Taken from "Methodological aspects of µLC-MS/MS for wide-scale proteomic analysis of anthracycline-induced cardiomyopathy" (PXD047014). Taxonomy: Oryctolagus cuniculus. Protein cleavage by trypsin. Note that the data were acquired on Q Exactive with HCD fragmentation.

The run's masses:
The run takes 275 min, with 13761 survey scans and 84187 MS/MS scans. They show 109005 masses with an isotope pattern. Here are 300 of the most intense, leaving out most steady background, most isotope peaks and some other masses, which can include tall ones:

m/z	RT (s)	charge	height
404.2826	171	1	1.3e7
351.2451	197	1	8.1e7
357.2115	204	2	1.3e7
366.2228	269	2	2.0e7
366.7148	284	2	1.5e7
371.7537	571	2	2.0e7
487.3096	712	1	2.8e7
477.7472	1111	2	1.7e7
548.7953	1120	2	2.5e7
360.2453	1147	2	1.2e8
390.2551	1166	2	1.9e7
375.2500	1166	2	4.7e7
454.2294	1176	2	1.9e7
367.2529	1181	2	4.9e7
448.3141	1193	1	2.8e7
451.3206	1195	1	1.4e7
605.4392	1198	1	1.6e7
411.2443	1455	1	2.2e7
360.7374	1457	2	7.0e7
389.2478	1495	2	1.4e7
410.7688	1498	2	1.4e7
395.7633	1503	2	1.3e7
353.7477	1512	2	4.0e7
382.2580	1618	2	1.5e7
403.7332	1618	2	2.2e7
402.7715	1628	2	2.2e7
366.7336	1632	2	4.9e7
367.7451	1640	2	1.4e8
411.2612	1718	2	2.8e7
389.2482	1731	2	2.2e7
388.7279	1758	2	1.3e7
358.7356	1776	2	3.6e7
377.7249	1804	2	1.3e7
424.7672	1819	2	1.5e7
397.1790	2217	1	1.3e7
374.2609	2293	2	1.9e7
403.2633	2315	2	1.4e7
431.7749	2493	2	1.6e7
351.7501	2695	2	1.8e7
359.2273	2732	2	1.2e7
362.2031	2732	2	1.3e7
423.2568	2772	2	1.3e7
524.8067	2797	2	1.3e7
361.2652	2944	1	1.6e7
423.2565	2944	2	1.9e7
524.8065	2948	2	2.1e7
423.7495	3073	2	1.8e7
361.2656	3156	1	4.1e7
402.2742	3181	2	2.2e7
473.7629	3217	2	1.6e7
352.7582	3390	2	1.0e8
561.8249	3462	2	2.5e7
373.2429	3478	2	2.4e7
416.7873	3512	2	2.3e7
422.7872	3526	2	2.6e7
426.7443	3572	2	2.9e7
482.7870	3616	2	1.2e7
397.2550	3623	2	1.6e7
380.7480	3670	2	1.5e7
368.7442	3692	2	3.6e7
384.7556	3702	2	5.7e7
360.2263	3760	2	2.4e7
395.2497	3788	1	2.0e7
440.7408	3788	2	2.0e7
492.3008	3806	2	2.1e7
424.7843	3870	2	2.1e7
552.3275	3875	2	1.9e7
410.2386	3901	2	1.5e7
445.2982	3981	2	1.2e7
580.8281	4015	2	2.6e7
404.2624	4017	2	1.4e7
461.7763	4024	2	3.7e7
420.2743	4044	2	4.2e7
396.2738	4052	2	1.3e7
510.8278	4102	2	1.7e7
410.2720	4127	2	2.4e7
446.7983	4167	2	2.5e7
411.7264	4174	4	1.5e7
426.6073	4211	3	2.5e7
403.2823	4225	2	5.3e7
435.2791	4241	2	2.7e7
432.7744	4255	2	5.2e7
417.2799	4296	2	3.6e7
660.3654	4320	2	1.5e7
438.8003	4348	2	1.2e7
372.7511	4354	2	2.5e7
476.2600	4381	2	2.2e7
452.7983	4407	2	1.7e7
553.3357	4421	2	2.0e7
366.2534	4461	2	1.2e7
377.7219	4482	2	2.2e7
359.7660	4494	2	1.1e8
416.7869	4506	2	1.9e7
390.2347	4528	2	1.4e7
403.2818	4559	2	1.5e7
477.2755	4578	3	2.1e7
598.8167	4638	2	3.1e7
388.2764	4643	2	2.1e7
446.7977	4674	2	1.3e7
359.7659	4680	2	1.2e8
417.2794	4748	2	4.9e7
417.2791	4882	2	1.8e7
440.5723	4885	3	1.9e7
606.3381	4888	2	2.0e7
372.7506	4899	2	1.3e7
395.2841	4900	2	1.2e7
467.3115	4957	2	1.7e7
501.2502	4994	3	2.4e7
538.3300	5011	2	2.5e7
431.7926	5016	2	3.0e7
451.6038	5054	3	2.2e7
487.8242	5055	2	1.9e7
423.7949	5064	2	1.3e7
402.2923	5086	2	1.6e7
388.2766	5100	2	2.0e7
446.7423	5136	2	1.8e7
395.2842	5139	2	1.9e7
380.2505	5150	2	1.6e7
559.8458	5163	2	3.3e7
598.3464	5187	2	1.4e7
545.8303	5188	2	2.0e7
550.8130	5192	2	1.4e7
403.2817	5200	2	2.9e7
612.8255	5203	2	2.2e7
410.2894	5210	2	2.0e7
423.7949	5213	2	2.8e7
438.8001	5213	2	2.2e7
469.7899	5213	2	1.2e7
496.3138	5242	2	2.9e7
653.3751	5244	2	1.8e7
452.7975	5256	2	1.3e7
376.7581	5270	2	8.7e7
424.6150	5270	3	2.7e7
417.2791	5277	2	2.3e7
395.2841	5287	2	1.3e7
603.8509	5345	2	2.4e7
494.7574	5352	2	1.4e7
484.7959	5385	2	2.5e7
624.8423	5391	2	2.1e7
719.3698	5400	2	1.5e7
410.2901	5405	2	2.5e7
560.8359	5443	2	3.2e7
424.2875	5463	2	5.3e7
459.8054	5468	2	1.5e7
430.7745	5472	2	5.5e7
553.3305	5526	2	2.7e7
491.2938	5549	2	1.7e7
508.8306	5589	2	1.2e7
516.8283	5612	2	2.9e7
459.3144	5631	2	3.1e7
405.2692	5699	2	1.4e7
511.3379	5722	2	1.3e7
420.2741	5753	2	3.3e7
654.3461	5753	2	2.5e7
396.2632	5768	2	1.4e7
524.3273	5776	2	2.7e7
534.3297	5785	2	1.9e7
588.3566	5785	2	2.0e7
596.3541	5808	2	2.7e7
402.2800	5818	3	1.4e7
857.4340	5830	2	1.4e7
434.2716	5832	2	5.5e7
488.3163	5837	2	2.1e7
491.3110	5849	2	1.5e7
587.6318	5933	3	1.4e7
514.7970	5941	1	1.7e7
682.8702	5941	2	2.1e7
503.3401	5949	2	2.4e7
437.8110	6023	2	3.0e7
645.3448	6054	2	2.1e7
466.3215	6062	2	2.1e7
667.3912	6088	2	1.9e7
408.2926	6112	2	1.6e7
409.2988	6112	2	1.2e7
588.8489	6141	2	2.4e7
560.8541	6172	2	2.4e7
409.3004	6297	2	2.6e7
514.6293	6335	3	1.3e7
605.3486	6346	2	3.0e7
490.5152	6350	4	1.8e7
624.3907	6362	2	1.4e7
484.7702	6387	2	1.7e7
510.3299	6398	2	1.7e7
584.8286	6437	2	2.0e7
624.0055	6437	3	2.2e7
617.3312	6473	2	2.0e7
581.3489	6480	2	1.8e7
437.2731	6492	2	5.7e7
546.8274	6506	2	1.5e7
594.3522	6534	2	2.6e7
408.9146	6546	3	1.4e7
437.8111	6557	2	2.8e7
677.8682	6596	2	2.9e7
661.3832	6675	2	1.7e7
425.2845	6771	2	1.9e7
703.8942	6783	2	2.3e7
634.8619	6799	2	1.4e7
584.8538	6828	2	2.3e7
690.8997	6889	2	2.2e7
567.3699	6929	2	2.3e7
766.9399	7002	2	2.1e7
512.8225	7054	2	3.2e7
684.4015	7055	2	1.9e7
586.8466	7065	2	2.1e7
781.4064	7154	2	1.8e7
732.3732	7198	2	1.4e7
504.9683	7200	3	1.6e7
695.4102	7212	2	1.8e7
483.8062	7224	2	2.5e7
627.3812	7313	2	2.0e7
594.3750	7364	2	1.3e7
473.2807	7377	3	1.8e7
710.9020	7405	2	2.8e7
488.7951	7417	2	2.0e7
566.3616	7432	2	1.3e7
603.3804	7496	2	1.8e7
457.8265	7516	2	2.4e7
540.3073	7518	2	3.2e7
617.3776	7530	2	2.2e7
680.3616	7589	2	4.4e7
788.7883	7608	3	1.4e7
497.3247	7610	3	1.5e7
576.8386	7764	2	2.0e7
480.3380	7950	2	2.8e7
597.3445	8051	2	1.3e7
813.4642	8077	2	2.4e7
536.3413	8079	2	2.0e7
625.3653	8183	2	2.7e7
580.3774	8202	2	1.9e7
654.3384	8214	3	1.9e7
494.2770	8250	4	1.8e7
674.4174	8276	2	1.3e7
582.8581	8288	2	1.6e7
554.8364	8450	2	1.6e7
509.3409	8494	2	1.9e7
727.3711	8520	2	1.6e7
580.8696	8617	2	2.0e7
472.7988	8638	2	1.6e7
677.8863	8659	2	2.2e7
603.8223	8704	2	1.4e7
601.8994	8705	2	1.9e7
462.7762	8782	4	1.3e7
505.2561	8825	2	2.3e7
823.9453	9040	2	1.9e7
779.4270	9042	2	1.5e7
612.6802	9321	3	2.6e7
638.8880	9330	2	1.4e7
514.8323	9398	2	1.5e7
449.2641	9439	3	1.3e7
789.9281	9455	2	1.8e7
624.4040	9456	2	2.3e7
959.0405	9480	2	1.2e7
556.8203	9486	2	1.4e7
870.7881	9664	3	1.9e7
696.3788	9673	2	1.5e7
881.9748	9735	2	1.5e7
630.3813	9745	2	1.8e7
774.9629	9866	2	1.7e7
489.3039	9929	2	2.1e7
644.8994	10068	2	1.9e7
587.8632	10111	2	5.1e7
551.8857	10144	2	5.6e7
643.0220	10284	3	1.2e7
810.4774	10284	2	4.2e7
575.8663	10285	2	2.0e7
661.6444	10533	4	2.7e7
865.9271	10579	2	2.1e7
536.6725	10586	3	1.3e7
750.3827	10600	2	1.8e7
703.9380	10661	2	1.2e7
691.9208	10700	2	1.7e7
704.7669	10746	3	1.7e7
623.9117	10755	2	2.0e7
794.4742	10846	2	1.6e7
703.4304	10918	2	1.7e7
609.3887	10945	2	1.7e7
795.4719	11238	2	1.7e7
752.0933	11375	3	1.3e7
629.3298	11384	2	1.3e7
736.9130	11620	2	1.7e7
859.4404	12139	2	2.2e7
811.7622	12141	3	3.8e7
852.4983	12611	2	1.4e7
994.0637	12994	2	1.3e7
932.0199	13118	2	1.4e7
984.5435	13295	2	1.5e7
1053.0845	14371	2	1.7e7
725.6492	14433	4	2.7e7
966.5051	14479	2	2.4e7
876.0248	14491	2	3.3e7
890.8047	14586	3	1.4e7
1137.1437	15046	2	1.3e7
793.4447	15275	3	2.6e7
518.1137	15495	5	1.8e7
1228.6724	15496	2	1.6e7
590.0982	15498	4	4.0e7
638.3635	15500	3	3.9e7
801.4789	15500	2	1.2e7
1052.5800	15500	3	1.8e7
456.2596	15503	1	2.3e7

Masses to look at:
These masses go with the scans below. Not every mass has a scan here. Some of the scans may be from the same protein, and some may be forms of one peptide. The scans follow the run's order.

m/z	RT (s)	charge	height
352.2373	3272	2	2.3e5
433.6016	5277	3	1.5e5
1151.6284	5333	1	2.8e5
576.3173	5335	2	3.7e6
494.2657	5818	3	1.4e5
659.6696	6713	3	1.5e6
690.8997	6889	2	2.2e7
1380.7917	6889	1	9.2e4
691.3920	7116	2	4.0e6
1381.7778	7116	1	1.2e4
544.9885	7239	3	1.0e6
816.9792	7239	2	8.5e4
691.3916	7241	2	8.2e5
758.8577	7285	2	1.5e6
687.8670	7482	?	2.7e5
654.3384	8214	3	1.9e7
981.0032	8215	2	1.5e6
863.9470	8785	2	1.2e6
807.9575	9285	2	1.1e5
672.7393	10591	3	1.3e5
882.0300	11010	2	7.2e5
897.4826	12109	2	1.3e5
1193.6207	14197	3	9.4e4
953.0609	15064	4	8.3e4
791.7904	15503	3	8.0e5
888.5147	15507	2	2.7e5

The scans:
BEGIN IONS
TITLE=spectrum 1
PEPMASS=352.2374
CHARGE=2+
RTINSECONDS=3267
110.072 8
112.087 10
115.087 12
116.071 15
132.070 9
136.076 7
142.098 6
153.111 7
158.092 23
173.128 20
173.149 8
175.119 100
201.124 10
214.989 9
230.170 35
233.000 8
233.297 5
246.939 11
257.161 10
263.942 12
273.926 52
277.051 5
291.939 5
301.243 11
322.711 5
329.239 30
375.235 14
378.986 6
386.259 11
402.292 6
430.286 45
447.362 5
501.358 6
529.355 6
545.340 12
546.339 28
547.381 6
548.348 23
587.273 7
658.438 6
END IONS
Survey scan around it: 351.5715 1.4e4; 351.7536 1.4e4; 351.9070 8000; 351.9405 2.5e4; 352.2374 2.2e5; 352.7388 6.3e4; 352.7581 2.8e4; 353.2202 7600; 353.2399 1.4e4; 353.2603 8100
Ranked matches: unidentified

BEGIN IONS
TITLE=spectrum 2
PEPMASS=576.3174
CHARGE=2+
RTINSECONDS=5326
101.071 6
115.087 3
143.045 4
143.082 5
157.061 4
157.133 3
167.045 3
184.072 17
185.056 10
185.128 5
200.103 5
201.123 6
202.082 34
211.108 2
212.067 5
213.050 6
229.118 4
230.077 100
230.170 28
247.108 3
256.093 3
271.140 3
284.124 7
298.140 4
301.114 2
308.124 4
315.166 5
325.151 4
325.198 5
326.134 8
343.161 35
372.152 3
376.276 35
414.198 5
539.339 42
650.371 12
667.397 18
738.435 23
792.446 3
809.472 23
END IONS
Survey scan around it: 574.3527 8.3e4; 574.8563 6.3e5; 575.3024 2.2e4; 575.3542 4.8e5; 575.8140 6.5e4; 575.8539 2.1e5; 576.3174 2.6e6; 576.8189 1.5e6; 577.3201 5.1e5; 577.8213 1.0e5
Ranked matches:
* NDIAAQYK[TMT6plex] (near certain)
Protein: Myoglobin (MB, P02170)
Peaks accounted for: 101.07 is imm Q | 115.09 is internal AA-28 | 143.08 is internal AA | 157.13 is internal IA-28 | 185.13 is internal IA | 200.10 is internal AQ | 201.12 is internal DI-28 | 202.08 is a(2) | 212.07 is b(2)-18 | 213.05 is b(2)-17 | 229.12 is internal DI | 230.08 is b(2) | 230.17 is whole tag | 271.14 is internal AAQ | 315.17 is a(3) | 325.15 is b(3)-18 | 326.13 is b(3)-17 | 343.16 is b(3) | 376.28 is y(1) | 414.20 is b(4) | 539.34 is y(2) | 650.37 is y(3)-17 | 667.40 is y(3) | 738.44 is y(4) | 792.45 is y(5)-17 | 809.47 is y(5)

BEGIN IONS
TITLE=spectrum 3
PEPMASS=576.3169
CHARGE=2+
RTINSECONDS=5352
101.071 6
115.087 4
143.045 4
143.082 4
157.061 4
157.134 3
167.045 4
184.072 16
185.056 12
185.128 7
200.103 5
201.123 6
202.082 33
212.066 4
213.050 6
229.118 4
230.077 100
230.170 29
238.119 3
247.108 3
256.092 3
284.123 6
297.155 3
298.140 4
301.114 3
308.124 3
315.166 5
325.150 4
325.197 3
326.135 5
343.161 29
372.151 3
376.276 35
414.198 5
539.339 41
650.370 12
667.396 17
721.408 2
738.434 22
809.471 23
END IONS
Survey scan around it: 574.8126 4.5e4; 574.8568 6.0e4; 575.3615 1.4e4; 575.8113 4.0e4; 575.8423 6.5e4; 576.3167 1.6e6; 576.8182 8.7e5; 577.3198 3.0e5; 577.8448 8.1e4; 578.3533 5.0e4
The same precursor as scan 2 and at about the same time. Recurring here: scan 2's b(2), b(3), b(4), y(1), y(2), y(3), y(4) and y(5).
Ranked matches:
* NDIAAQYK[TMT6plex] (near certain)
Protein: Myoglobin (MB, P02170)
Peaks accounted for: 101.07 is imm Q | 115.09 is internal AA-28 | 143.08 is internal AA | 157.13 is internal IA-28 | 185.13 is internal IA | 200.10 is internal AQ | 201.12 is internal DI-28 | 202.08 is a(2) | 212.07 is b(2)-18 | 213.05 is b(2)-17 | 229.12 is internal DI | 230.08 is b(2) | 230.17 is whole tag | 315.17 is a(3) | 325.15 is b(3)-18 | 326.14 is b(3)-17 | 343.16 is b(3) | 376.28 is y(1) | 414.20 is b(4) | 539.34 is y(2) | 650.37 is y(3)-17 | 667.40 is y(3) | 721.41 is y(4)-17 | 738.43 is y(4) | 809.47 is y(5)

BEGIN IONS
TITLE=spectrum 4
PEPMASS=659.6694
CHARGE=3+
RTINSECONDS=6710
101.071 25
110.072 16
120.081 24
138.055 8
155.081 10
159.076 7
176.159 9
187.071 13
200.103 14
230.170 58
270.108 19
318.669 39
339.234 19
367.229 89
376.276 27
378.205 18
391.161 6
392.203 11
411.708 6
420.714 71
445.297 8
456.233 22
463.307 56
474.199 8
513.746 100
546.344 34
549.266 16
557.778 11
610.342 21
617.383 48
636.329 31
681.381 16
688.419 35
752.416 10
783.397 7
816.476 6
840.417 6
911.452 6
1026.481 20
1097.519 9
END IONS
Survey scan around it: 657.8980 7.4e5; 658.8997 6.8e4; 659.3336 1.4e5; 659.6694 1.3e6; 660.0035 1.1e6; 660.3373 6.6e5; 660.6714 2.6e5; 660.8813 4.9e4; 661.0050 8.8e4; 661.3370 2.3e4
Ranked matches:
* [TMT6plex]-HPGDFGADAQAAM[Oxidation]SK[TMT6plex] (near certain)
Protein: Myoglobin (MB, P02170)
Peaks accounted for: 101.07 is imm Q | 110.07 is imm H | 120.08 is imm F | 155.08 is internal PG | 159.08 is internal AD-28 | 187.07 is internal AD | 200.10 is internal AQ | 230.17 is whole tag | 270.11 is internal PGD | 318.67 is b(4)(2+) | 339.23 is a(1) | 367.23 is b(1) | 376.28 is y(1) | 391.16 is internal DFGA | 392.20 is b(5)(2+) | 411.71 is b(6)-18(2+) | 420.71 is b(6)(2+) | 445.30 is y(2)-18 | 456.23 is b(7)(2+) | 463.31 is y(2) | 474.20 is internal PGDFG | 513.75 is b(8)(2+) | 546.34 is y(3)-64 | 549.27 is b(9)(2+) | 610.34 is y(3) | 617.38 is y(4)-64 | 636.33 is b(4) | 681.38 is y(4) | 688.42 is y(5)-64 | 752.42 is y(5) | 783.40 is b(5) | 816.48 is y(6)-64 | 840.42 is b(6) | 911.45 is b(7) | 1026.48 is b(8) | 1097.52 is b(9)

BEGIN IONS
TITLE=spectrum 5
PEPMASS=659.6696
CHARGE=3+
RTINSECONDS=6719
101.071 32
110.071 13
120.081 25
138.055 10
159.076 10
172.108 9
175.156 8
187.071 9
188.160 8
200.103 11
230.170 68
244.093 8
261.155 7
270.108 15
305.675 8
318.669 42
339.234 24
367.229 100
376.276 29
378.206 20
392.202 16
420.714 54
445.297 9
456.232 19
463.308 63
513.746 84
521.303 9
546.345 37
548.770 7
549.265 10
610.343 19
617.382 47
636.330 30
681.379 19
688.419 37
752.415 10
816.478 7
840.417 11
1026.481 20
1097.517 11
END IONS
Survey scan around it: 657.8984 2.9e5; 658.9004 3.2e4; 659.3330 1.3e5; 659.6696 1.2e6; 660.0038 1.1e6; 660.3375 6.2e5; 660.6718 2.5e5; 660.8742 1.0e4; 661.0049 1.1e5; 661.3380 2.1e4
The same precursor as scan 4 and at about the same time. Shared peaks include that scan's b(8)(2+), b(9), b(9)(2+), y(1), y(2), y(3), y(4) and y(5).
Ranked matches:
* [TMT6plex]-HPGDFGADAQAAM[Oxidation]SK[TMT6plex] (near certain)
Protein: Myoglobin (MB, P02170)
Peaks accounted for: 101.07 is imm Q | 110.07 is imm H | 120.08 is imm F | 159.08 is internal AD-28 | 172.11 is internal AQ-28 | 187.07 is internal AD | 200.10 is internal AQ | 230.17 is whole tag | 244.09 is internal GAD | 261.16 is b(3)(2+) | 270.11 is internal PGD | 305.68 is y(3)(2+) | 318.67 is b(4)(2+) | 339.23 is a(1) | 367.23 is b(1) | 376.28 is y(1) | 392.20 is b(5)(2+) | 420.71 is b(6)(2+) | 445.30 is y(2)-18 | 456.23 is b(7)(2+) | 463.31 is y(2) | 513.75 is b(8)(2+) | 521.30 is b(3) | 546.35 is y(3)-64 | 549.27 is b(9)(2+) | 610.34 is y(3) | 617.38 is y(4)-64 | 636.33 is b(4) | 681.38 is y(4) | 688.42 is y(5)-64 | 752.42 is y(5) | 816.48 is y(6)-64 | 840.42 is b(6) | 1026.48 is b(8) | 1097.52 is b(9)

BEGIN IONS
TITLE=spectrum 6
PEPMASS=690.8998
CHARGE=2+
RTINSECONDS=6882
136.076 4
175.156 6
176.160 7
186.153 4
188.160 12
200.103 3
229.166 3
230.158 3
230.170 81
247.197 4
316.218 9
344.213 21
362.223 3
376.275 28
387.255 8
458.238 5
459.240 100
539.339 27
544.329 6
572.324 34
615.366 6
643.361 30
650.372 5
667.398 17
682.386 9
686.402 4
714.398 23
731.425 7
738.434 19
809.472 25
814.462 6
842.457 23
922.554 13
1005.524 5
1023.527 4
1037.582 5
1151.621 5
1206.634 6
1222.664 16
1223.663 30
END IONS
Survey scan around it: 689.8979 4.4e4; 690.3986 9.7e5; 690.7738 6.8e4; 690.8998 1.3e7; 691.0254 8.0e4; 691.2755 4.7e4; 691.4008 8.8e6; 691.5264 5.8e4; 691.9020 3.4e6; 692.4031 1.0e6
Compared with scan 2, the neutral mass is about 229.16 Da heavier. The peaks in common include scan 2's y(1), y(2), y(3), y(4) and y(5). Shifted by that mass: that scan's b(2) to 459.24, b(3) to 572.32, b(4) to 643.36.
Ranked matches:
* [TMT6plex]-NDIAAQYK[TMT6plex] (near certain)
Protein: Myoglobin (MB, P02170)
Peaks accounted for: 136.08 is imm Y | 200.10 is internal AQ | 230.17 is whole tag | 316.22 is a(1) | 344.21 is b(1) | 376.28 is y(1) | 459.24 is b(2) | 539.34 is y(2) | 544.33 is a(3) | 572.32 is b(3) | 615.37 is a(4) | 643.36 is b(4) | 650.37 is y(3)-17 | 667.40 is y(3) | 682.39 is prec-17(2+) | 686.40 is a(5) | 714.40 is b(5) | 738.43 is y(4) | 809.47 is y(5) | 814.46 is a(6) | 842.46 is b(6) | 922.55 is y(6) | 1005.52 is b(7) | 1037.58 is y(7)

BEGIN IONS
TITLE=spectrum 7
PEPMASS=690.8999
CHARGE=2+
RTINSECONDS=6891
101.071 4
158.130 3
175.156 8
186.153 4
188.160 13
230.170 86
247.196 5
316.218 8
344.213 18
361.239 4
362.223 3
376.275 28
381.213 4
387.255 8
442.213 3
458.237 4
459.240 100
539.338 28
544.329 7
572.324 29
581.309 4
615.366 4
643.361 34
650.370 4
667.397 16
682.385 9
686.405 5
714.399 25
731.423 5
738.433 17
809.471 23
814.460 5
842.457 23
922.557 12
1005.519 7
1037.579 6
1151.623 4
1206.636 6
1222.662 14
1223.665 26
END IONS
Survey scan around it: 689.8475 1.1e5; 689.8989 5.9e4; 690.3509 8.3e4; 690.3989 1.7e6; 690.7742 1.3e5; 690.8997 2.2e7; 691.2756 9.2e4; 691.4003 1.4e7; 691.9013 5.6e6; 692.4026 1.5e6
The same precursor as scan 6 and at about the same time. The peaks in common include scan 6's b(7), y(1), y(2), y(3), y(4), y(5), y(6) and y(7).
Ranked matches:
* [TMT6plex]-NDIAAQYK[TMT6plex] (near certain)
Protein: Myoglobin (MB, P02170)
Peaks accounted for: 101.07 is imm Q | 230.17 is whole tag | 316.22 is a(1) | 344.21 is b(1) | 376.28 is y(1) | 442.21 is b(2)-17 | 459.24 is b(2) | 539.34 is y(2) | 544.33 is a(3) | 572.32 is b(3) | 615.37 is a(4) | 643.36 is b(4) | 650.37 is y(3)-17 | 667.40 is y(3) | 682.39 is prec-17(2+) | 686.41 is a(5) | 714.40 is b(5) | 738.43 is y(4) | 809.47 is y(5) | 814.46 is a(6) | 842.46 is b(6) | 922.56 is y(6) | 1005.52 is b(7) | 1037.58 is y(7)

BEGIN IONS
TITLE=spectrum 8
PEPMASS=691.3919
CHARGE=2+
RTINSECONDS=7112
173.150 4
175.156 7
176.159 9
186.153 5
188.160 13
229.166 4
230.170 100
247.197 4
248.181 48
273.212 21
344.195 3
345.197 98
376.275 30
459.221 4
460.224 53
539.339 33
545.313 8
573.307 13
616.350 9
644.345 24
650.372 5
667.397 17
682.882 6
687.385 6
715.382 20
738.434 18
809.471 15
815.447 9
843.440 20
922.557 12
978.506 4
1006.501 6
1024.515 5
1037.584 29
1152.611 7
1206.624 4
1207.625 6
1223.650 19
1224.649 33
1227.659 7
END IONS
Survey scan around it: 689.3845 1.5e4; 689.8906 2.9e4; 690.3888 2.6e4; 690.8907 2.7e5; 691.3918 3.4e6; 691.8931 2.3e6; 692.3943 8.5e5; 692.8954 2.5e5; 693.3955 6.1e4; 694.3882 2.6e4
Relative to scan 7, this peptide measures about 0.98 Da heavier. Recurring here: that scan's y(1), y(2), y(3), y(4), y(5), y(6) and y(7). Moved by the same mass: that scan's b(1) to 345.20, b(2) to 460.22, b(3) to 573.31, b(4) to 644.35, b(5) to 715.38.
Ranked matches:
* [TMT6plex]-N[Deamidated]DIAAQYK[TMT6plex] (near certain)
Protein: Myoglobin (MB, P02170)
Peaks accounted for: 230.17 is whole tag | 345.20 is b(1) | 376.28 is y(1) | 460.22 is b(2) | 539.34 is y(2) | 545.31 is a(3) | 573.31 is b(3) | 616.35 is a(4) | 644.35 is b(4) | 650.37 is y(3)-17 | 667.40 is y(3) | 682.88 is prec-17(2+) | 687.39 is a(5) | 715.38 is b(5) | 738.43 is y(4) | 809.47 is y(5) | 815.45 is a(6) | 843.44 is b(6) | 922.56 is y(6) | 978.51 is a(7) | 1006.50 is b(7) | 1037.58 is y(7)

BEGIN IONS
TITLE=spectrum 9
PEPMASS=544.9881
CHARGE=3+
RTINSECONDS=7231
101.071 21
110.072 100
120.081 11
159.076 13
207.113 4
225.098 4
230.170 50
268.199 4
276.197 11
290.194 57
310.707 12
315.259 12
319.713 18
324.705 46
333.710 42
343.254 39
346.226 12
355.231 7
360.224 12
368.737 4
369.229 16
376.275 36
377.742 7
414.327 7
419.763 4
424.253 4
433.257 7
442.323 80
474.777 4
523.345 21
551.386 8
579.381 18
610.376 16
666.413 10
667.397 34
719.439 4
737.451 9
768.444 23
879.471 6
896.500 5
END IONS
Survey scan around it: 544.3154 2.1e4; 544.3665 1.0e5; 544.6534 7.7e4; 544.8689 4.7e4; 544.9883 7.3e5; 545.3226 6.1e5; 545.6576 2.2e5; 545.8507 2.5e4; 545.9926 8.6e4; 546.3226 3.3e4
Ranked matches:
* [TMT6plex]-IVHSAQTGSFK[TMT6plex] (near certain)
Protein: ATP synthase F(0) complex subunit g, mitochondrial (ATP5MG, U3KM71)
Peaks accounted for: 101.07 is imm Q | 110.07 is imm H | 120.08 is imm F | 159.08 is internal SA | 225.10 is internal HS | 230.17 is whole tag | 290.19 is b(3)(2+) | 315.26 is a(1) | 324.71 is b(4)-18(2+) | 333.71 is b(4)(2+) | 343.25 is b(1) | 360.22 is b(5)-18(2+) | 369.23 is b(5)(2+) | 376.28 is y(1) | 414.33 is a(2) | 424.25 is b(6)-18(2+) | 433.26 is b(6)(2+) | 442.32 is b(2) | 474.78 is b(7)-18(2+) | 523.35 is y(2) | 551.39 is a(3) | 579.38 is b(3) | 610.38 is y(3) | 666.41 is b(4) | 667.40 is y(4) | 719.44 is b(5)-18 | 737.45 is b(5) | 768.44 is y(5) | 879.47 is y(6)-17 | 896.50 is y(6)

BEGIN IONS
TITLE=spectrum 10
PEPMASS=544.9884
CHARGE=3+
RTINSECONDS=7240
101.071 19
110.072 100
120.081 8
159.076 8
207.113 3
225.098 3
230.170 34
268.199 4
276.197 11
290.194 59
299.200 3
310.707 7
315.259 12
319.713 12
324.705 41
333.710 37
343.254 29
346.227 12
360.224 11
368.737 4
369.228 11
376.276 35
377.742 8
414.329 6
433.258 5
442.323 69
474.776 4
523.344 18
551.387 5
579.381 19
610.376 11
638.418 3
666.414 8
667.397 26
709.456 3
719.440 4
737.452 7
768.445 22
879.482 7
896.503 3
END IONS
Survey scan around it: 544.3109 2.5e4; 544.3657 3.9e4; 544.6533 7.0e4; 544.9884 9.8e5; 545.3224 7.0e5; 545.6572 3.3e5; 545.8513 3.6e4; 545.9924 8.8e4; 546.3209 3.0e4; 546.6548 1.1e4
The same precursor as scan 9 and at about the same time. The peaks in common include that scan's b(5)(2+), b(6)(2+), y(1), y(2), y(3), y(4), y(5) and y(6).
Ranked matches:
* [TMT6plex]-IVHSAQTGSFK[TMT6plex] (near certain)
Protein: ATP synthase F(0) complex subunit g, mitochondrial (ATP5MG, U3KM71)
Peaks accounted for: 101.07 is imm Q | 110.07 is imm H | 120.08 is imm F | 159.08 is internal SA | 225.10 is internal HS | 230.17 is whole tag | 290.19 is b(3)(2+) | 315.26 is a(1) | 324.71 is b(4)-18(2+) | 333.71 is b(4)(2+) | 343.25 is b(1) | 360.22 is b(5)-18(2+) | 369.23 is b(5)(2+) | 376.28 is y(1) | 414.33 is a(2) | 433.26 is b(6)(2+) | 442.32 is b(2) | 474.78 is b(7)-18(2+) | 523.34 is y(2) | 551.39 is a(3) | 579.38 is b(3) | 610.38 is y(3) | 638.42 is a(4) | 666.41 is b(4) | 667.40 is y(4) | 709.46 is a(5) | 719.44 is b(5)-18 | 737.45 is b(5) | 768.45 is y(5) | 879.48 is y(6)-17 | 896.50 is y(6)

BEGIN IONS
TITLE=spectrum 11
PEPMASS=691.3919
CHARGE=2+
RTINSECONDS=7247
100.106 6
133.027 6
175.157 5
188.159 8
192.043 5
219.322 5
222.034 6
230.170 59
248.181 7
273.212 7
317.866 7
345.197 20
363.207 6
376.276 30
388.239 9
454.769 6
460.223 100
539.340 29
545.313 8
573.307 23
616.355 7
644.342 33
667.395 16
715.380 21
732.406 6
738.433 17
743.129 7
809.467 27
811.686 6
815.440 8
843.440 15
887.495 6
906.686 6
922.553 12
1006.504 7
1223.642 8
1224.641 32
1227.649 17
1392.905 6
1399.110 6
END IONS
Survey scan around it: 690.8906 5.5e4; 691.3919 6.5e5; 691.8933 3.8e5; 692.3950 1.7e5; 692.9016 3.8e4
The same precursor as scan 8, but 2 min later. Shared peaks include that scan's b(6), b(7), y(1), y(2), y(3), y(4), y(5) and y(6).
Ranked matches:
* [TMT6plex]-N[Deamidated]DIAAQYK[TMT6plex] (near certain)
Protein: Myoglobin (MB, P02170)
Peaks accounted for: 230.17 is whole tag | 345.20 is b(1) | 376.28 is y(1) | 460.22 is b(2) | 539.34 is y(2) | 545.31 is a(3) | 573.31 is b(3) | 644.34 is b(4) | 667.40 is y(3) | 715.38 is b(5) | 738.43 is y(4) | 809.47 is y(5) | 815.44 is a(6) | 843.44 is b(6) | 922.55 is y(6) | 1006.50 is b(7)

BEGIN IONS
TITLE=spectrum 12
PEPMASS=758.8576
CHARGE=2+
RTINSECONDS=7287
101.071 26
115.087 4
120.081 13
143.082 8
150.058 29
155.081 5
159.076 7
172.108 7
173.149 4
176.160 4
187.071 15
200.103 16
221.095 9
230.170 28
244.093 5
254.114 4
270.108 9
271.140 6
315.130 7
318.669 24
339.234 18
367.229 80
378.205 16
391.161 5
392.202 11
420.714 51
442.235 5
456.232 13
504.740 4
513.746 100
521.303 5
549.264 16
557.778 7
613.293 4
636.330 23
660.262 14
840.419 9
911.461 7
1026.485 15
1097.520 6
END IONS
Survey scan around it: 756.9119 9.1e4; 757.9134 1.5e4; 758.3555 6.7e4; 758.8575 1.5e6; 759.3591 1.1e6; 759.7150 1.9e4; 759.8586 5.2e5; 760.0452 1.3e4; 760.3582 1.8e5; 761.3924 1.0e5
Compared with scan 4, this peptide measures about 460.29 Da lighter. Recurring here: that scan's b(6), b(6)(2+), b(7), b(7)(2+), b(8), b(8)(2+), b(9) and b(9)(2+). Moved by the same mass: scan 4's y(3) to 150.06 (y(1) here), y(4) to 221.10 (y(2) here).
Ranked matches:
* [TMT6plex]-HPGDFGADAQAAM (near certain)
Protein: Myoglobin (MB, P02170)
Peaks accounted for: 101.07 is imm Q | 115.09 is internal AA-28 | 120.08 is imm F | 143.08 is internal AA | 150.06 is y(1) | 155.08 is internal PG | 159.08 is internal AD-28 | 172.11 is internal AQ-28 | 187.07 is internal AD | 200.10 is internal AQ | 221.10 is y(2) | 230.17 is whole tag | 244.09 is internal GAD | 270.11 is internal PGD | 271.14 is internal AQA | 315.13 is internal DAQ | 339.23 is a(1) | 367.23 is b(1) | 391.16 is internal DFGA | 420.71 is b(6)(2+) | 456.23 is b(7)(2+) | 504.74 is b(8)-18(2+) | 513.75 is b(8)(2+) | 521.30 is b(3) | 549.26 is b(9)(2+) | 613.29 is b(10)(2+) | 636.33 is b(4) | 660.26 is y(7)-17 | 840.42 is b(6) | 911.46 is b(7) | 1026.49 is b(8) | 1097.52 is b(9)

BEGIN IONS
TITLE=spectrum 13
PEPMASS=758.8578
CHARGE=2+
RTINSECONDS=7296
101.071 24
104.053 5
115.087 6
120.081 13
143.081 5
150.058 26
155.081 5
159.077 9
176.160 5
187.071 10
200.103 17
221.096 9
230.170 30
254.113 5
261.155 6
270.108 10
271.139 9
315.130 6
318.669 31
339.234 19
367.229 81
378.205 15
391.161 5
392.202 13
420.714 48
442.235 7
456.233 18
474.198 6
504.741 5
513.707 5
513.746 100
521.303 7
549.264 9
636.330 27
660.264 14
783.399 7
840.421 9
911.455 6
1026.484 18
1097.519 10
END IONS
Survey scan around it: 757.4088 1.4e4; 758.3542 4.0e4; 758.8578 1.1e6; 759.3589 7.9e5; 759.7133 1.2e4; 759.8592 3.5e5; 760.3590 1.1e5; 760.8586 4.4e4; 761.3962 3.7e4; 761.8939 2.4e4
Same precursor as scan 12 and at about the same time. Shared peaks include scan 12's b(7), b(7)(2+), b(8), b(8)(2+), b(9), b(9)(2+), y(1) and y(2).
Ranked matches:
* [TMT6plex]-HPGDFGADAQAAM (near certain)
Protein: Myoglobin (MB, P02170)
Peaks accounted for: 101.07 is imm Q | 104.05 is imm M | 115.09 is internal AA-28 | 120.08 is imm F | 143.08 is internal AA | 150.06 is y(1) | 155.08 is internal PG | 159.08 is internal AD-28 | 187.07 is internal AD | 200.10 is internal AQ | 221.10 is y(2) | 230.17 is whole tag | 270.11 is internal PGD | 271.14 is internal AQA | 315.13 is internal DAQ | 339.23 is a(1) | 367.23 is b(1) | 391.16 is internal DFGA | 420.71 is b(6)(2+) | 456.23 is b(7)(2+) | 474.20 is y(5)-17 | 504.74 is b(8)-18(2+) | 513.75 is b(8)(2+) | 521.30 is b(3) | 549.26 is b(9)(2+) | 636.33 is b(4) | 660.26 is y(7)-17 | 783.40 is b(5) | 840.42 is b(6) | 911.46 is b(7) | 1026.48 is b(8) | 1097.52 is b(9)

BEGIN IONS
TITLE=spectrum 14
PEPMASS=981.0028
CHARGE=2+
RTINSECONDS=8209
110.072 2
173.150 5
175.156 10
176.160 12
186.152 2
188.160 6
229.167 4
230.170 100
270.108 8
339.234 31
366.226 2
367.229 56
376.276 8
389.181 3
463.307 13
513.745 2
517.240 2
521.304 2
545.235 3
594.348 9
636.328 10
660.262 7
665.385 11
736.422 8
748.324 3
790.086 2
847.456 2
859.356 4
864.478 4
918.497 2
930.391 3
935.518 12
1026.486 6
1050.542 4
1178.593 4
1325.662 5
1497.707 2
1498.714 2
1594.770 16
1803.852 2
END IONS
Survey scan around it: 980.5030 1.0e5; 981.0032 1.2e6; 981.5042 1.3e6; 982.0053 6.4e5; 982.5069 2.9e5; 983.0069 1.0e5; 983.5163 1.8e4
Compared with scan 4, this peptide measures about 16.00 Da lighter. The peaks in common include scan 4's b(1), b(4), b(8), b(8)(2+), y(1) and y(2). Moved by the same mass: scan 4's y(3) to 594.35, y(4) to 665.39, y(5) to 736.42.
Ranked matches:
* [TMT6plex]-HPGDFGADAQAAMSK[TMT6plex] (near certain)
Protein: Myoglobin (MB, P02170)
Peaks accounted for: 110.07 is imm H | 230.17 is whole tag | 270.11 is internal PGD | 339.23 is a(1) | 367.23 is b(1) | 376.28 is y(1) | 463.31 is y(2) | 513.75 is b(8)(2+) | 521.30 is b(3) | 545.24 is internal PGDFGA | 594.35 is y(3) | 636.33 is b(4) | 665.39 is y(4) | 736.42 is y(5) | 847.46 is y(6)-17 | 864.48 is y(6) | 918.50 is y(7)-17 | 935.52 is y(7) | 1026.49 is b(8) | 1050.54 is y(8) | 1178.59 is y(10) | 1325.66 is y(11) | 1497.71 is y(13) | 1498.71 is y(13) M+1 | 1594.77 is y(14)

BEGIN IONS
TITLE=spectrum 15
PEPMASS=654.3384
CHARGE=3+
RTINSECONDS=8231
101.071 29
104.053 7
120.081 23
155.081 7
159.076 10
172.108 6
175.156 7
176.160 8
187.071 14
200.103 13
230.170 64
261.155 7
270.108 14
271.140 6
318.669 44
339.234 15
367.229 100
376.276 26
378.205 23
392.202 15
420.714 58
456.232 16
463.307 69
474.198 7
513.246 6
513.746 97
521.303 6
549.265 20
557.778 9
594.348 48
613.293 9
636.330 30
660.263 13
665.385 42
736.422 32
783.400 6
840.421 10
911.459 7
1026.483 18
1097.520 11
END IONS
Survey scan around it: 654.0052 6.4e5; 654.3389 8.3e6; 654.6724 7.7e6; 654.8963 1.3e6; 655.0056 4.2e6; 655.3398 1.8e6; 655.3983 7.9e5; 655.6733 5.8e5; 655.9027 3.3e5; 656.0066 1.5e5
Same neutral mass as scan 14, at another charge and at about the same time. Recurring here: that scan's b(4), b(8), b(8)(2+), y(1), y(2), y(3), y(4) and y(5).
Ranked matches:
* [TMT6plex]-HPGDFGADAQAAMSK[TMT6plex] (near certain)
Protein: Myoglobin (MB, P02170)
Peaks accounted for: 101.07 is imm Q | 104.05 is imm M | 120.08 is imm F | 155.08 is internal PG | 159.08 is internal AD-28 | 172.11 is internal AQ-28 | 187.07 is internal AD | 200.10 is internal AQ | 230.17 is whole tag | 261.16 is b(3)(2+) | 270.11 is internal PGD | 271.14 is internal AQA | 318.67 is b(4)(2+) | 339.23 is a(1) | 367.23 is b(1) | 376.28 is y(1) | 392.20 is b(5)(2+) | 420.71 is b(6)(2+) | 456.23 is b(7)(2+) | 463.31 is y(2) | 474.20 is internal PGDFG | 513.75 is b(8)(2+) | 521.30 is b(3) | 549.27 is b(9)(2+) | 594.35 is y(3) | 613.29 is b(10)(2+) | 636.33 is b(4) | 665.39 is y(4) | 736.42 is y(5) | 783.40 is b(5) | 840.42 is b(6) | 911.46 is b(7) | 1026.48 is b(8) | 1097.52 is b(9)

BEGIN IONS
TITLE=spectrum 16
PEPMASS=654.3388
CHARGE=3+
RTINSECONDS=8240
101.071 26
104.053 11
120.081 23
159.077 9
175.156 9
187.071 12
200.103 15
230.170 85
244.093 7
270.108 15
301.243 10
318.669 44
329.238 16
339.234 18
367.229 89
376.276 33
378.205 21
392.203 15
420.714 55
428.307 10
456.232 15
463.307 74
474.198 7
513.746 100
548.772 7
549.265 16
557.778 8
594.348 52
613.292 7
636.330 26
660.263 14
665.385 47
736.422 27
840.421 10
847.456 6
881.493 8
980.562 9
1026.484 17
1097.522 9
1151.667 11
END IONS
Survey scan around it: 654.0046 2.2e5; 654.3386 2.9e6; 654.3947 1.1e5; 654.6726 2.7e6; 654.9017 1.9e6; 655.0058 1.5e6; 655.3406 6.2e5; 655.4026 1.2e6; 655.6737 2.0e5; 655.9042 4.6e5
The same precursor as scan 15 and at about the same time. The peaks in common include that scan's b(9), b(9)(2+), b(10)(2+), y(1), y(2), y(3), y(4) and y(5).
Ranked matches:
* [TMT6plex]-HPGDFGADAQAAMSK[TMT6plex] (near certain)
Protein: Myoglobin (MB, P02170)
Peaks accounted for: 101.07 is imm Q | 104.05 is imm M | 120.08 is imm F | 159.08 is internal AD-28 | 187.07 is internal AD | 200.10 is internal AQ | 230.17 is whole tag | 244.09 is internal GAD | 270.11 is internal PGD | 318.67 is b(4)(2+) | 339.23 is a(1) | 367.23 is b(1) | 376.28 is y(1) | 392.20 is b(5)(2+) | 420.71 is b(6)(2+) | 456.23 is b(7)(2+) | 463.31 is y(2) | 474.20 is internal PGDFG | 513.75 is b(8)(2+) | 549.27 is b(9)(2+) | 594.35 is y(3) | 613.29 is b(10)(2+) | 636.33 is b(4) | 665.39 is y(4) | 736.42 is y(5) | 840.42 is b(6) | 847.46 is y(6)-17 | 1026.48 is b(8) | 1097.52 is b(9)

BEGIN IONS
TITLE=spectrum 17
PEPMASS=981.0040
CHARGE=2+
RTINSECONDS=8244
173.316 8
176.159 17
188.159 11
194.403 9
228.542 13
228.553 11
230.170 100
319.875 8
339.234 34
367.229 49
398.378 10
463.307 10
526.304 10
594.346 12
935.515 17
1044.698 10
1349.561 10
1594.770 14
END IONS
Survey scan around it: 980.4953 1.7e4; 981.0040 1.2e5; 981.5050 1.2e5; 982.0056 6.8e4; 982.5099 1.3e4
Same neutral mass as scan 15, at another charge and at about the same time. The peaks in common include scan 15's b(1), y(2) and y(3).
Ranked matches:
* [TMT6plex]-HPGDFGADAQAAMSK[TMT6plex] (very likely)
Protein: Myoglobin (MB, P02170)
Peaks accounted for: 230.17 is whole tag | 339.23 is a(1) | 367.23 is b(1) | 463.31 is y(2) | 594.35 is y(3) | 935.52 is y(7) | 1594.77 is y(14)

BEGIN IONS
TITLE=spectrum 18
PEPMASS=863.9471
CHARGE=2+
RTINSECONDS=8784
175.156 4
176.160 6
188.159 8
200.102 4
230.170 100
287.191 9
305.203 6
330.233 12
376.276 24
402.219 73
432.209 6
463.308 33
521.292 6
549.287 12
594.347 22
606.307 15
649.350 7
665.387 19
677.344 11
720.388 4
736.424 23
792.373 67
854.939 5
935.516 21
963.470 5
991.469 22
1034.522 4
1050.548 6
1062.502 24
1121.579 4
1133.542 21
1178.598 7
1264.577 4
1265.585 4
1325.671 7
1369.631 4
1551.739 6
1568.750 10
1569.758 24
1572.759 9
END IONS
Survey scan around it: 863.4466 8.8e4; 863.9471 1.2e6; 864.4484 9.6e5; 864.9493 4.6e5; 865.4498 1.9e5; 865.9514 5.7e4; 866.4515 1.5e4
Compared with scan 14, this peptide measures about 234.11 Da lighter. Recurring here: that scan's y(2), y(3), y(4), y(5), y(7), y(8), y(10) and y(11). Shifted by that mass: that scan's b(3) to 287.19 (b(1) here), b(4) to 402.22 (b(2) here), b(8) to 792.37 (b(6) here).
Ranked matches:
* [TMT6plex]-GDFGADAQAAMSK[TMT6plex] (near certain)
Protein: Myoglobin (MB, P02170)
Peaks accounted for: 200.10 is internal AQ | 230.17 is whole tag | 287.19 is b(1) | 376.28 is y(1) | 402.22 is b(2) | 463.31 is y(2) | 521.29 is a(3) | 549.29 is b(3) | 594.35 is y(3) | 606.31 is b(4) | 649.35 is a(5) | 665.39 is y(4) | 677.34 is b(5) | 736.42 is y(5) | 792.37 is b(6) | 854.94 is prec-18(2+) | 935.52 is y(7) | 963.47 is a(8) | 991.47 is b(8) | 1050.55 is y(8) | 1062.50 is b(9) | 1121.58 is y(9) | 1133.54 is b(10) | 1178.60 is y(10) | 1264.58 is b(11) | 1265.59 is b(11) M+1 | 1325.67 is y(11)

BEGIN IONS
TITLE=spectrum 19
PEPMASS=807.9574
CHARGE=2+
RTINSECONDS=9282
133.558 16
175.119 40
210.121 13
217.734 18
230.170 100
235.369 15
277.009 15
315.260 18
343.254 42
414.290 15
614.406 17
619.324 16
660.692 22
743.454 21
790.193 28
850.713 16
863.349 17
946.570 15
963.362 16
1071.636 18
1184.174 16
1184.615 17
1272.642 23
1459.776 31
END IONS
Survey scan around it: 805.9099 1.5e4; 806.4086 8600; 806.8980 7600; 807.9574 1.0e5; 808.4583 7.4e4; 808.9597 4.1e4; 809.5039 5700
Ranked matches:
* [TMT6plex]-IASLEVENQNLR (likely)
Protein: Elongation factor 1-delta (EEF1D, P53787), if the peptide is right
Peaks accounted for: 175.12 is y(1) | 230.17 is whole tag | 315.26 is a(1) | 343.25 is b(1) | 414.29 is b(2) | 614.41 is b(4) | 743.45 is b(5) | 1272.64 is y(11)

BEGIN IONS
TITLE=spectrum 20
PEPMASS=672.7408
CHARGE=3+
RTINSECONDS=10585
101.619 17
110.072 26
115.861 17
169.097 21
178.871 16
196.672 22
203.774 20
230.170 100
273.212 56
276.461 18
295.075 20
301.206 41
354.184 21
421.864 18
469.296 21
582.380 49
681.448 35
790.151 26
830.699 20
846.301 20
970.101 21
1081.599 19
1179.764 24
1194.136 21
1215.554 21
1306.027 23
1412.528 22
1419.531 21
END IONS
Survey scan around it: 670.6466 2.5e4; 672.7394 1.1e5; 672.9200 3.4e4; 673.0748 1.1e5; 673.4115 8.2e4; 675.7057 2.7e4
Ranked matches:
* [TMT6plex]-APALVNAAVTYSK[TMT6plex]PR (very likely)
Protein: ATP synthase F(0) complex subunit g, mitochondrial (ATP5MG, U3KM71)
Peaks accounted for: 230.17 is whole tag | 273.21 is a(1) | 301.21 is b(1) | 469.30 is b(3) | 582.38 is b(4) | 681.45 is b(5)

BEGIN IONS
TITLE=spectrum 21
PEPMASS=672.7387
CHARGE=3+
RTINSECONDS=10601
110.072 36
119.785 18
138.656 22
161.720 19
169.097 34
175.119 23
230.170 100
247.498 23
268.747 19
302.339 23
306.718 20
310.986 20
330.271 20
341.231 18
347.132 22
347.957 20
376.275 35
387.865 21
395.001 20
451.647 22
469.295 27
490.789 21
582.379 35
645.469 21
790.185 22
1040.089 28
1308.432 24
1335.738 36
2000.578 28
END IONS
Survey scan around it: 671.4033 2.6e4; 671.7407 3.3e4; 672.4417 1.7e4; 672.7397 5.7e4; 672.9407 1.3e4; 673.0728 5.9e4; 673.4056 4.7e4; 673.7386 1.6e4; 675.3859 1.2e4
Ranked matches:
* [TMT6plex]-APALVNAAVTYSK[TMT6plex]PR (very likely)
Protein: ATP synthase F(0) complex subunit g, mitochondrial (ATP5MG, U3KM71)
Peaks accounted for: 175.12 is y(1) | 230.17 is whole tag | 469.30 is b(3) | 490.79 is y(6)(2+) | 582.38 is b(4) | 1335.74 is y(10)

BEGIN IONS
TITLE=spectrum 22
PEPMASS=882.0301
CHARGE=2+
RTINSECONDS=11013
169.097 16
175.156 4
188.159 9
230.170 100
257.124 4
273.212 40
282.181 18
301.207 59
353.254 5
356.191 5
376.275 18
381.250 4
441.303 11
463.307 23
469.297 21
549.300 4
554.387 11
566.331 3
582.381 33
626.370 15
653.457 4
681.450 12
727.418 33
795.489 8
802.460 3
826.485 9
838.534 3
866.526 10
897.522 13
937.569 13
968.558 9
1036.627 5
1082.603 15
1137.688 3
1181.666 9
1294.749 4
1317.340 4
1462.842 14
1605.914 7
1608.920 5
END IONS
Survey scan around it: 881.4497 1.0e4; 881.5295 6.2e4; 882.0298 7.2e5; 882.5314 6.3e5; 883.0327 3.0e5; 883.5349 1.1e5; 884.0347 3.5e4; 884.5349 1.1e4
Relative to scan 21, this peptide measures about 253.15 Da lighter. Recurring here: that scan's b(3) and b(4). Moved by the same mass: scan 21's y(10) to 1082.60 (y(8) here).
Ranked matches:
* [TMT6plex]-APALVNAAVTYSK[TMT6plex] (near certain)
Protein: ATP synthase F(0) complex subunit g, mitochondrial (ATP5MG, U3KM71)
Peaks accounted for: 169.10 is internal PA | 230.17 is whole tag | 257.12 is internal NAA | 273.21 is a(1) | 282.18 is internal PAL | 301.21 is b(1) | 356.19 is internal VNAA | 376.28 is y(1) | 381.25 is internal PALV | 441.30 is a(3) | 463.31 is y(2) | 469.30 is b(3) | 554.39 is a(4) | 566.33 is internal PALVNA | 582.38 is b(4) | 626.37 is y(3) | 653.46 is a(5) | 681.45 is b(5) | 727.42 is y(4) | 795.49 is b(6) | 826.49 is y(5) | 838.53 is a(7) | 866.53 is b(7) | 897.52 is y(6) | 937.57 is b(8) | 968.56 is y(7) | 1036.63 is b(9) | 1082.60 is y(8) | 1137.69 is b(10) | 1181.67 is y(9) | 1294.75 is y(10) | 1462.84 is y(12)

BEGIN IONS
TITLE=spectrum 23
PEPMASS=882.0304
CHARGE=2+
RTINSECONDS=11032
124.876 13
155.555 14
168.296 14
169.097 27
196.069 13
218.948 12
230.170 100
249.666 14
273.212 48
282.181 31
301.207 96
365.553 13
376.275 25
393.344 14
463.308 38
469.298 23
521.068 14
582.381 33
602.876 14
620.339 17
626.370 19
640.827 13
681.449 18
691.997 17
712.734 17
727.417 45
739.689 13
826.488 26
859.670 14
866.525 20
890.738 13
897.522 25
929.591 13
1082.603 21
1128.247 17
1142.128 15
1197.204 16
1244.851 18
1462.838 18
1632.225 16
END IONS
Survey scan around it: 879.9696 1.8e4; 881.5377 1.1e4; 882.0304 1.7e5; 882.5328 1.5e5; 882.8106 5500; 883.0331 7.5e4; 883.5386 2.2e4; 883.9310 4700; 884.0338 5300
The same precursor as scan 22 and at about the same time. Recurring here: that scan's y(1), y(2), y(3), y(4), y(5), y(6), y(8) and y(12).
Ranked matches:
* [TMT6plex]-APALVNAAVTYSK[TMT6plex] (near certain)
Protein: ATP synthase F(0) complex subunit g, mitochondrial (ATP5MG, U3KM71)
Peaks accounted for: 169.10 is internal PA | 230.17 is whole tag | 273.21 is a(1) | 282.18 is internal PAL | 301.21 is b(1) | 376.28 is y(1) | 463.31 is y(2) | 469.30 is b(3) | 582.38 is b(4) | 626.37 is y(3) | 681.45 is b(5) | 727.42 is y(4) | 826.49 is y(5) | 866.53 is b(7) | 897.52 is y(6) | 1082.60 is y(8) | 1462.84 is y(12)

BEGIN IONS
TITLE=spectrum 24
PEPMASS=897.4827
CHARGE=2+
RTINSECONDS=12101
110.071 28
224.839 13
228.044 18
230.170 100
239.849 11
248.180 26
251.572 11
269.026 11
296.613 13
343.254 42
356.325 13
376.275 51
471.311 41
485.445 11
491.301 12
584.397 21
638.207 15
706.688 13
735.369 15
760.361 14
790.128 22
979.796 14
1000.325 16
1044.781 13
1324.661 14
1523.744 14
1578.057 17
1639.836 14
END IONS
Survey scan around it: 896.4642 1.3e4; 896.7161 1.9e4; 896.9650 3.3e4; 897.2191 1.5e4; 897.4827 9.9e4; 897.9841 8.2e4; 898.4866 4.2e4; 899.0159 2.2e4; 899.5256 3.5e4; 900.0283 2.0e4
Ranked matches:
* [TMT6plex]-LQIQC[Methylthio]VVEDDK[TMT6plex] (near certain)
Protein: Elongation factor 1-delta (EEF1D, P53787) (or a close relative)
Peaks accounted for: 230.17 is whole tag | 343.25 is b(1) | 376.28 is y(1) | 471.31 is b(2) | 491.30 is y(2) | 584.40 is b(3) | 735.37 is y(4)

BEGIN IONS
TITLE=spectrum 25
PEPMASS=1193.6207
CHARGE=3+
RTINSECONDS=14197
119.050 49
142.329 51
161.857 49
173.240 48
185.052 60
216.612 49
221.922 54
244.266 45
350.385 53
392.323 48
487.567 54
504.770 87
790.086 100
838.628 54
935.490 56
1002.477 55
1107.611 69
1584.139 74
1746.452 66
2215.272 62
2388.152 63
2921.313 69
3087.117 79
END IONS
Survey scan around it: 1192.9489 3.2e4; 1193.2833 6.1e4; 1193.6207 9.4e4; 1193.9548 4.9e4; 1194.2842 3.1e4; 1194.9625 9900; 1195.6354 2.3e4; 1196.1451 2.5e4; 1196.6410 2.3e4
Ranked matches: none found

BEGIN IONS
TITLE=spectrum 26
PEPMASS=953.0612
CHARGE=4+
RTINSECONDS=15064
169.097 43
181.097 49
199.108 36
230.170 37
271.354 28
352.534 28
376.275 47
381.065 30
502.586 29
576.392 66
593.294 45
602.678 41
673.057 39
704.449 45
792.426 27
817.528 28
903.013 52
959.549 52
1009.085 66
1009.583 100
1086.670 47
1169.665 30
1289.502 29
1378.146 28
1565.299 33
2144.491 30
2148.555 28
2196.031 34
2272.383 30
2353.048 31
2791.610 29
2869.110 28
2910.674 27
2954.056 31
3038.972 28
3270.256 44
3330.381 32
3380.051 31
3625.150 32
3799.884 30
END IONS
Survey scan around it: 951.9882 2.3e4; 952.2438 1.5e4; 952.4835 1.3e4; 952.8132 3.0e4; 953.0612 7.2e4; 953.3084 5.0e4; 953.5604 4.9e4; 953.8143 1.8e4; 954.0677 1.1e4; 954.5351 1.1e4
Ranked matches:
* [TMT6plex]-LATFWHYAK[TMT6plex]VELVPPTPAEIPTAIQSLK[TMT6plex] isolated at M+1 (very likely)
Protein: ATP synthase F(0) complex subunit g, mitochondrial (ATP5MG, U3KM71)
Peaks accounted for: 230.17 is whole tag | 376.28 is y(1) | 576.39 is y(3) | 593.29 is internal PPTPAE | 673.06 is b(13)(3+) | 704.45 is y(4) | 817.53 is y(5) | 903.01 is b(11)(2+) | 959.55 is b(12)(2+) | 1009.09 is b(13)(2+) | 1009.58 is b(13)(2+) M+1 | 1086.67 is y(8)

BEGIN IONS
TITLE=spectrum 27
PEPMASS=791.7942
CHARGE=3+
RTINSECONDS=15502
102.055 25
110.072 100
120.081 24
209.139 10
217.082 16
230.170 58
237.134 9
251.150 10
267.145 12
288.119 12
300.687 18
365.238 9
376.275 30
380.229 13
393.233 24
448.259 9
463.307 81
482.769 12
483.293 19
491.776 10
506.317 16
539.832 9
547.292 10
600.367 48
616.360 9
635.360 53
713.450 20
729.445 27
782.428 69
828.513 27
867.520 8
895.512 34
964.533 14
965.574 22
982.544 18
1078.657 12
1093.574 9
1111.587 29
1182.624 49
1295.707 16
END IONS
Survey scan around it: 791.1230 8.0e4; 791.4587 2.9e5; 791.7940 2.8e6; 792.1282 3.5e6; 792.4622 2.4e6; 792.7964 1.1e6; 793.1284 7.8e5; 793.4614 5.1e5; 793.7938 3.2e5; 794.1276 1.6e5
Ranked matches:
* [TMT6plex]-YLEFISEAIIHVLH[Oxidation]SK[TMT6plex] (long shot)
* [TMT6plex]-YLEFISEAIIH[Oxidation]VLHSK[TMT6plex] (long shot)
Protein: Myoglobin (MB, P02170), if the peptide is right
Peaks accounted for, taking the likeliest candidate: 102.06 is imm E | 110.07 is imm H | 120.08 is imm F | 209.14 is internal HV-28 | 217.08 is internal SE | 230.17 is whole tag | 237.13 is internal HV | 251.15 is internal IH | 267.15 is internal LH[Oxidation] | 288.12 is internal SEA | 365.24 is a(1) | 376.28 is y(1) | 393.23 is b(1) | 463.31 is y(2) | 483.29 is y(6)(2+) | 506.32 is b(2) | 539.83 is y(7)(2+) | 616.36 is y(3) | 635.36 is b(3) | 729.45 is y(4) | 782.43 is b(4) | 828.51 is y(5) | 867.52 is a(5) | 895.51 is b(5) | 964.53 is b(6)-18 | 965.57 is y(6) | 982.54 is b(6) | 1078.66 is y(7) | 1093.57 is b(7)-18 | 1111.59 is b(7) | 1182.62 is b(8) | 1295.71 is b(9)

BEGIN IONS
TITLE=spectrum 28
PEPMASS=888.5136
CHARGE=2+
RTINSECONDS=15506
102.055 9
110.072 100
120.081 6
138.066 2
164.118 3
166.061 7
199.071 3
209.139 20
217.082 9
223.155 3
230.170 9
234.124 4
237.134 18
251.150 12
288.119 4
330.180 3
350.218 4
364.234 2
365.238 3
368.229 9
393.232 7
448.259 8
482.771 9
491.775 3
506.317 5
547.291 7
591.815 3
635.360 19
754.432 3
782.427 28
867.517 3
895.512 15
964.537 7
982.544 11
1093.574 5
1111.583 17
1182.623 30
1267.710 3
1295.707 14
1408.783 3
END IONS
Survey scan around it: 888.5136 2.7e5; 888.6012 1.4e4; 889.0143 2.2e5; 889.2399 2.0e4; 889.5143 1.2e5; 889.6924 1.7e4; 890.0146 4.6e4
Ranked matches:
* [TMT6plex]-YLEFISEAIIHVL (near certain)
Protein: Myoglobin (MB, P02170)
Peaks accounted for: 102.06 is imm E | 110.07 is imm H | 120.08 is imm F | 199.07 is internal SE-18 | 209.14 is internal HV-28 | 217.08 is internal SE | 223.16 is internal IH-28 | 230.17 is whole tag | 237.13 is internal HV | 251.15 is internal IH | 288.12 is internal SEA | 350.22 is y(3)-18 | 364.23 is internal IIH | 365.24 is a(1) | 368.23 is y(3) | 393.23 is b(1) | 506.32 is b(2) | 635.36 is b(3) | 754.43 is a(4) | 782.43 is b(4) | 867.52 is a(5) | 895.51 is b(5) | 964.54 is b(6)-18 | 982.54 is b(6) | 1093.57 is b(7)-18 | 1111.58 is b(7) | 1182.62 is b(8) | 1267.71 is a(9) | 1295.71 is b(9) | 1408.78 is b(10)

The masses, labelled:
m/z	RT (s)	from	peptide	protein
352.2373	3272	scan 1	not assigned	-
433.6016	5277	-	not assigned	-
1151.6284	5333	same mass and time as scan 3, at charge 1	NDIAAQYK[TMT6plex]	MB
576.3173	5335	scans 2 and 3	NDIAAQYK[TMT6plex]	MB
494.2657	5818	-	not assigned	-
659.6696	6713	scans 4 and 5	[TMT6plex]-HPGDFGADAQAAM[Oxidation]SK[TMT6plex]	MB
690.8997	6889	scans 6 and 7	[TMT6plex]-NDIAAQYK[TMT6plex]	MB
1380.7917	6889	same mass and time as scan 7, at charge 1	[TMT6plex]-NDIAAQYK[TMT6plex]	MB
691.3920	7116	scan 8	[TMT6plex]-N[Deamidated]DIAAQYK[TMT6plex]	MB
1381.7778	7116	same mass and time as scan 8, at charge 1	[TMT6plex]-N[Deamidated]DIAAQYK[TMT6plex]	MB
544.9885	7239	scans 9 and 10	[TMT6plex]-IVHSAQTGSFK[TMT6plex]	ATP5MG
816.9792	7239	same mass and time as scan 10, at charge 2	[TMT6plex]-IVHSAQTGSFK[TMT6plex]	ATP5MG
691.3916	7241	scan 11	[TMT6plex]-N[Deamidated]DIAAQYK[TMT6plex]	MB
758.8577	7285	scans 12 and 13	[TMT6plex]-HPGDFGADAQAAM	MB
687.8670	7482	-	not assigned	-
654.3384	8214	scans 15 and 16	[TMT6plex]-HPGDFGADAQAAMSK[TMT6plex]	MB
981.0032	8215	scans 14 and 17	[TMT6plex]-HPGDFGADAQAAMSK[TMT6plex]	MB
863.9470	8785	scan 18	[TMT6plex]-GDFGADAQAAMSK[TMT6plex]	MB
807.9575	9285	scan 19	[TMT6plex]-IASLEVENQNLR (uncertain)	EEF1D, if the peptide is right
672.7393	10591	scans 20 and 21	[TMT6plex]-APALVNAAVTYSK[TMT6plex]PR	ATP5MG
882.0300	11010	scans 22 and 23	[TMT6plex]-APALVNAAVTYSK[TMT6plex]	ATP5MG
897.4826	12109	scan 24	[TMT6plex]-LQIQC[Methylthio]VVEDDK[TMT6plex]	EEF1D (or a close relative)
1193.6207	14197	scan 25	not assigned	-
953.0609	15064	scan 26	[TMT6plex]-LATFWHYAK[TMT6plex]VELVPPTPAEIPTAIQSLK[TMT6plex] isolated at M+1	ATP5MG
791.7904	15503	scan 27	[TMT6plex]-YLEFISEAIIHVLH[Oxidation]SK[TMT6plex] (only a guess)	MB, if the peptide is right
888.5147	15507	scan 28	[TMT6plex]-YLEFISEAIIHVL	MB

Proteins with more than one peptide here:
- Scans 2, 3, 4, 5, 6, 7, 8, 11, 12, 13, 14, 15, 16, 17, 18 and 28: 5 peptides of Myoglobin (MB, P02170). These scans cover residues 104-116, 120-134 and 141-148 of its 154 residues. Scan 27 may belong here too.
- Scans 9, 10, 20, 21, 22, 23 and 26: 4 peptides of ATP synthase F(0) complex subunit g, mitochondrial (ATP5MG, U3KM71). These scans cover residues 12-54 and 56-66 of its 103 residues.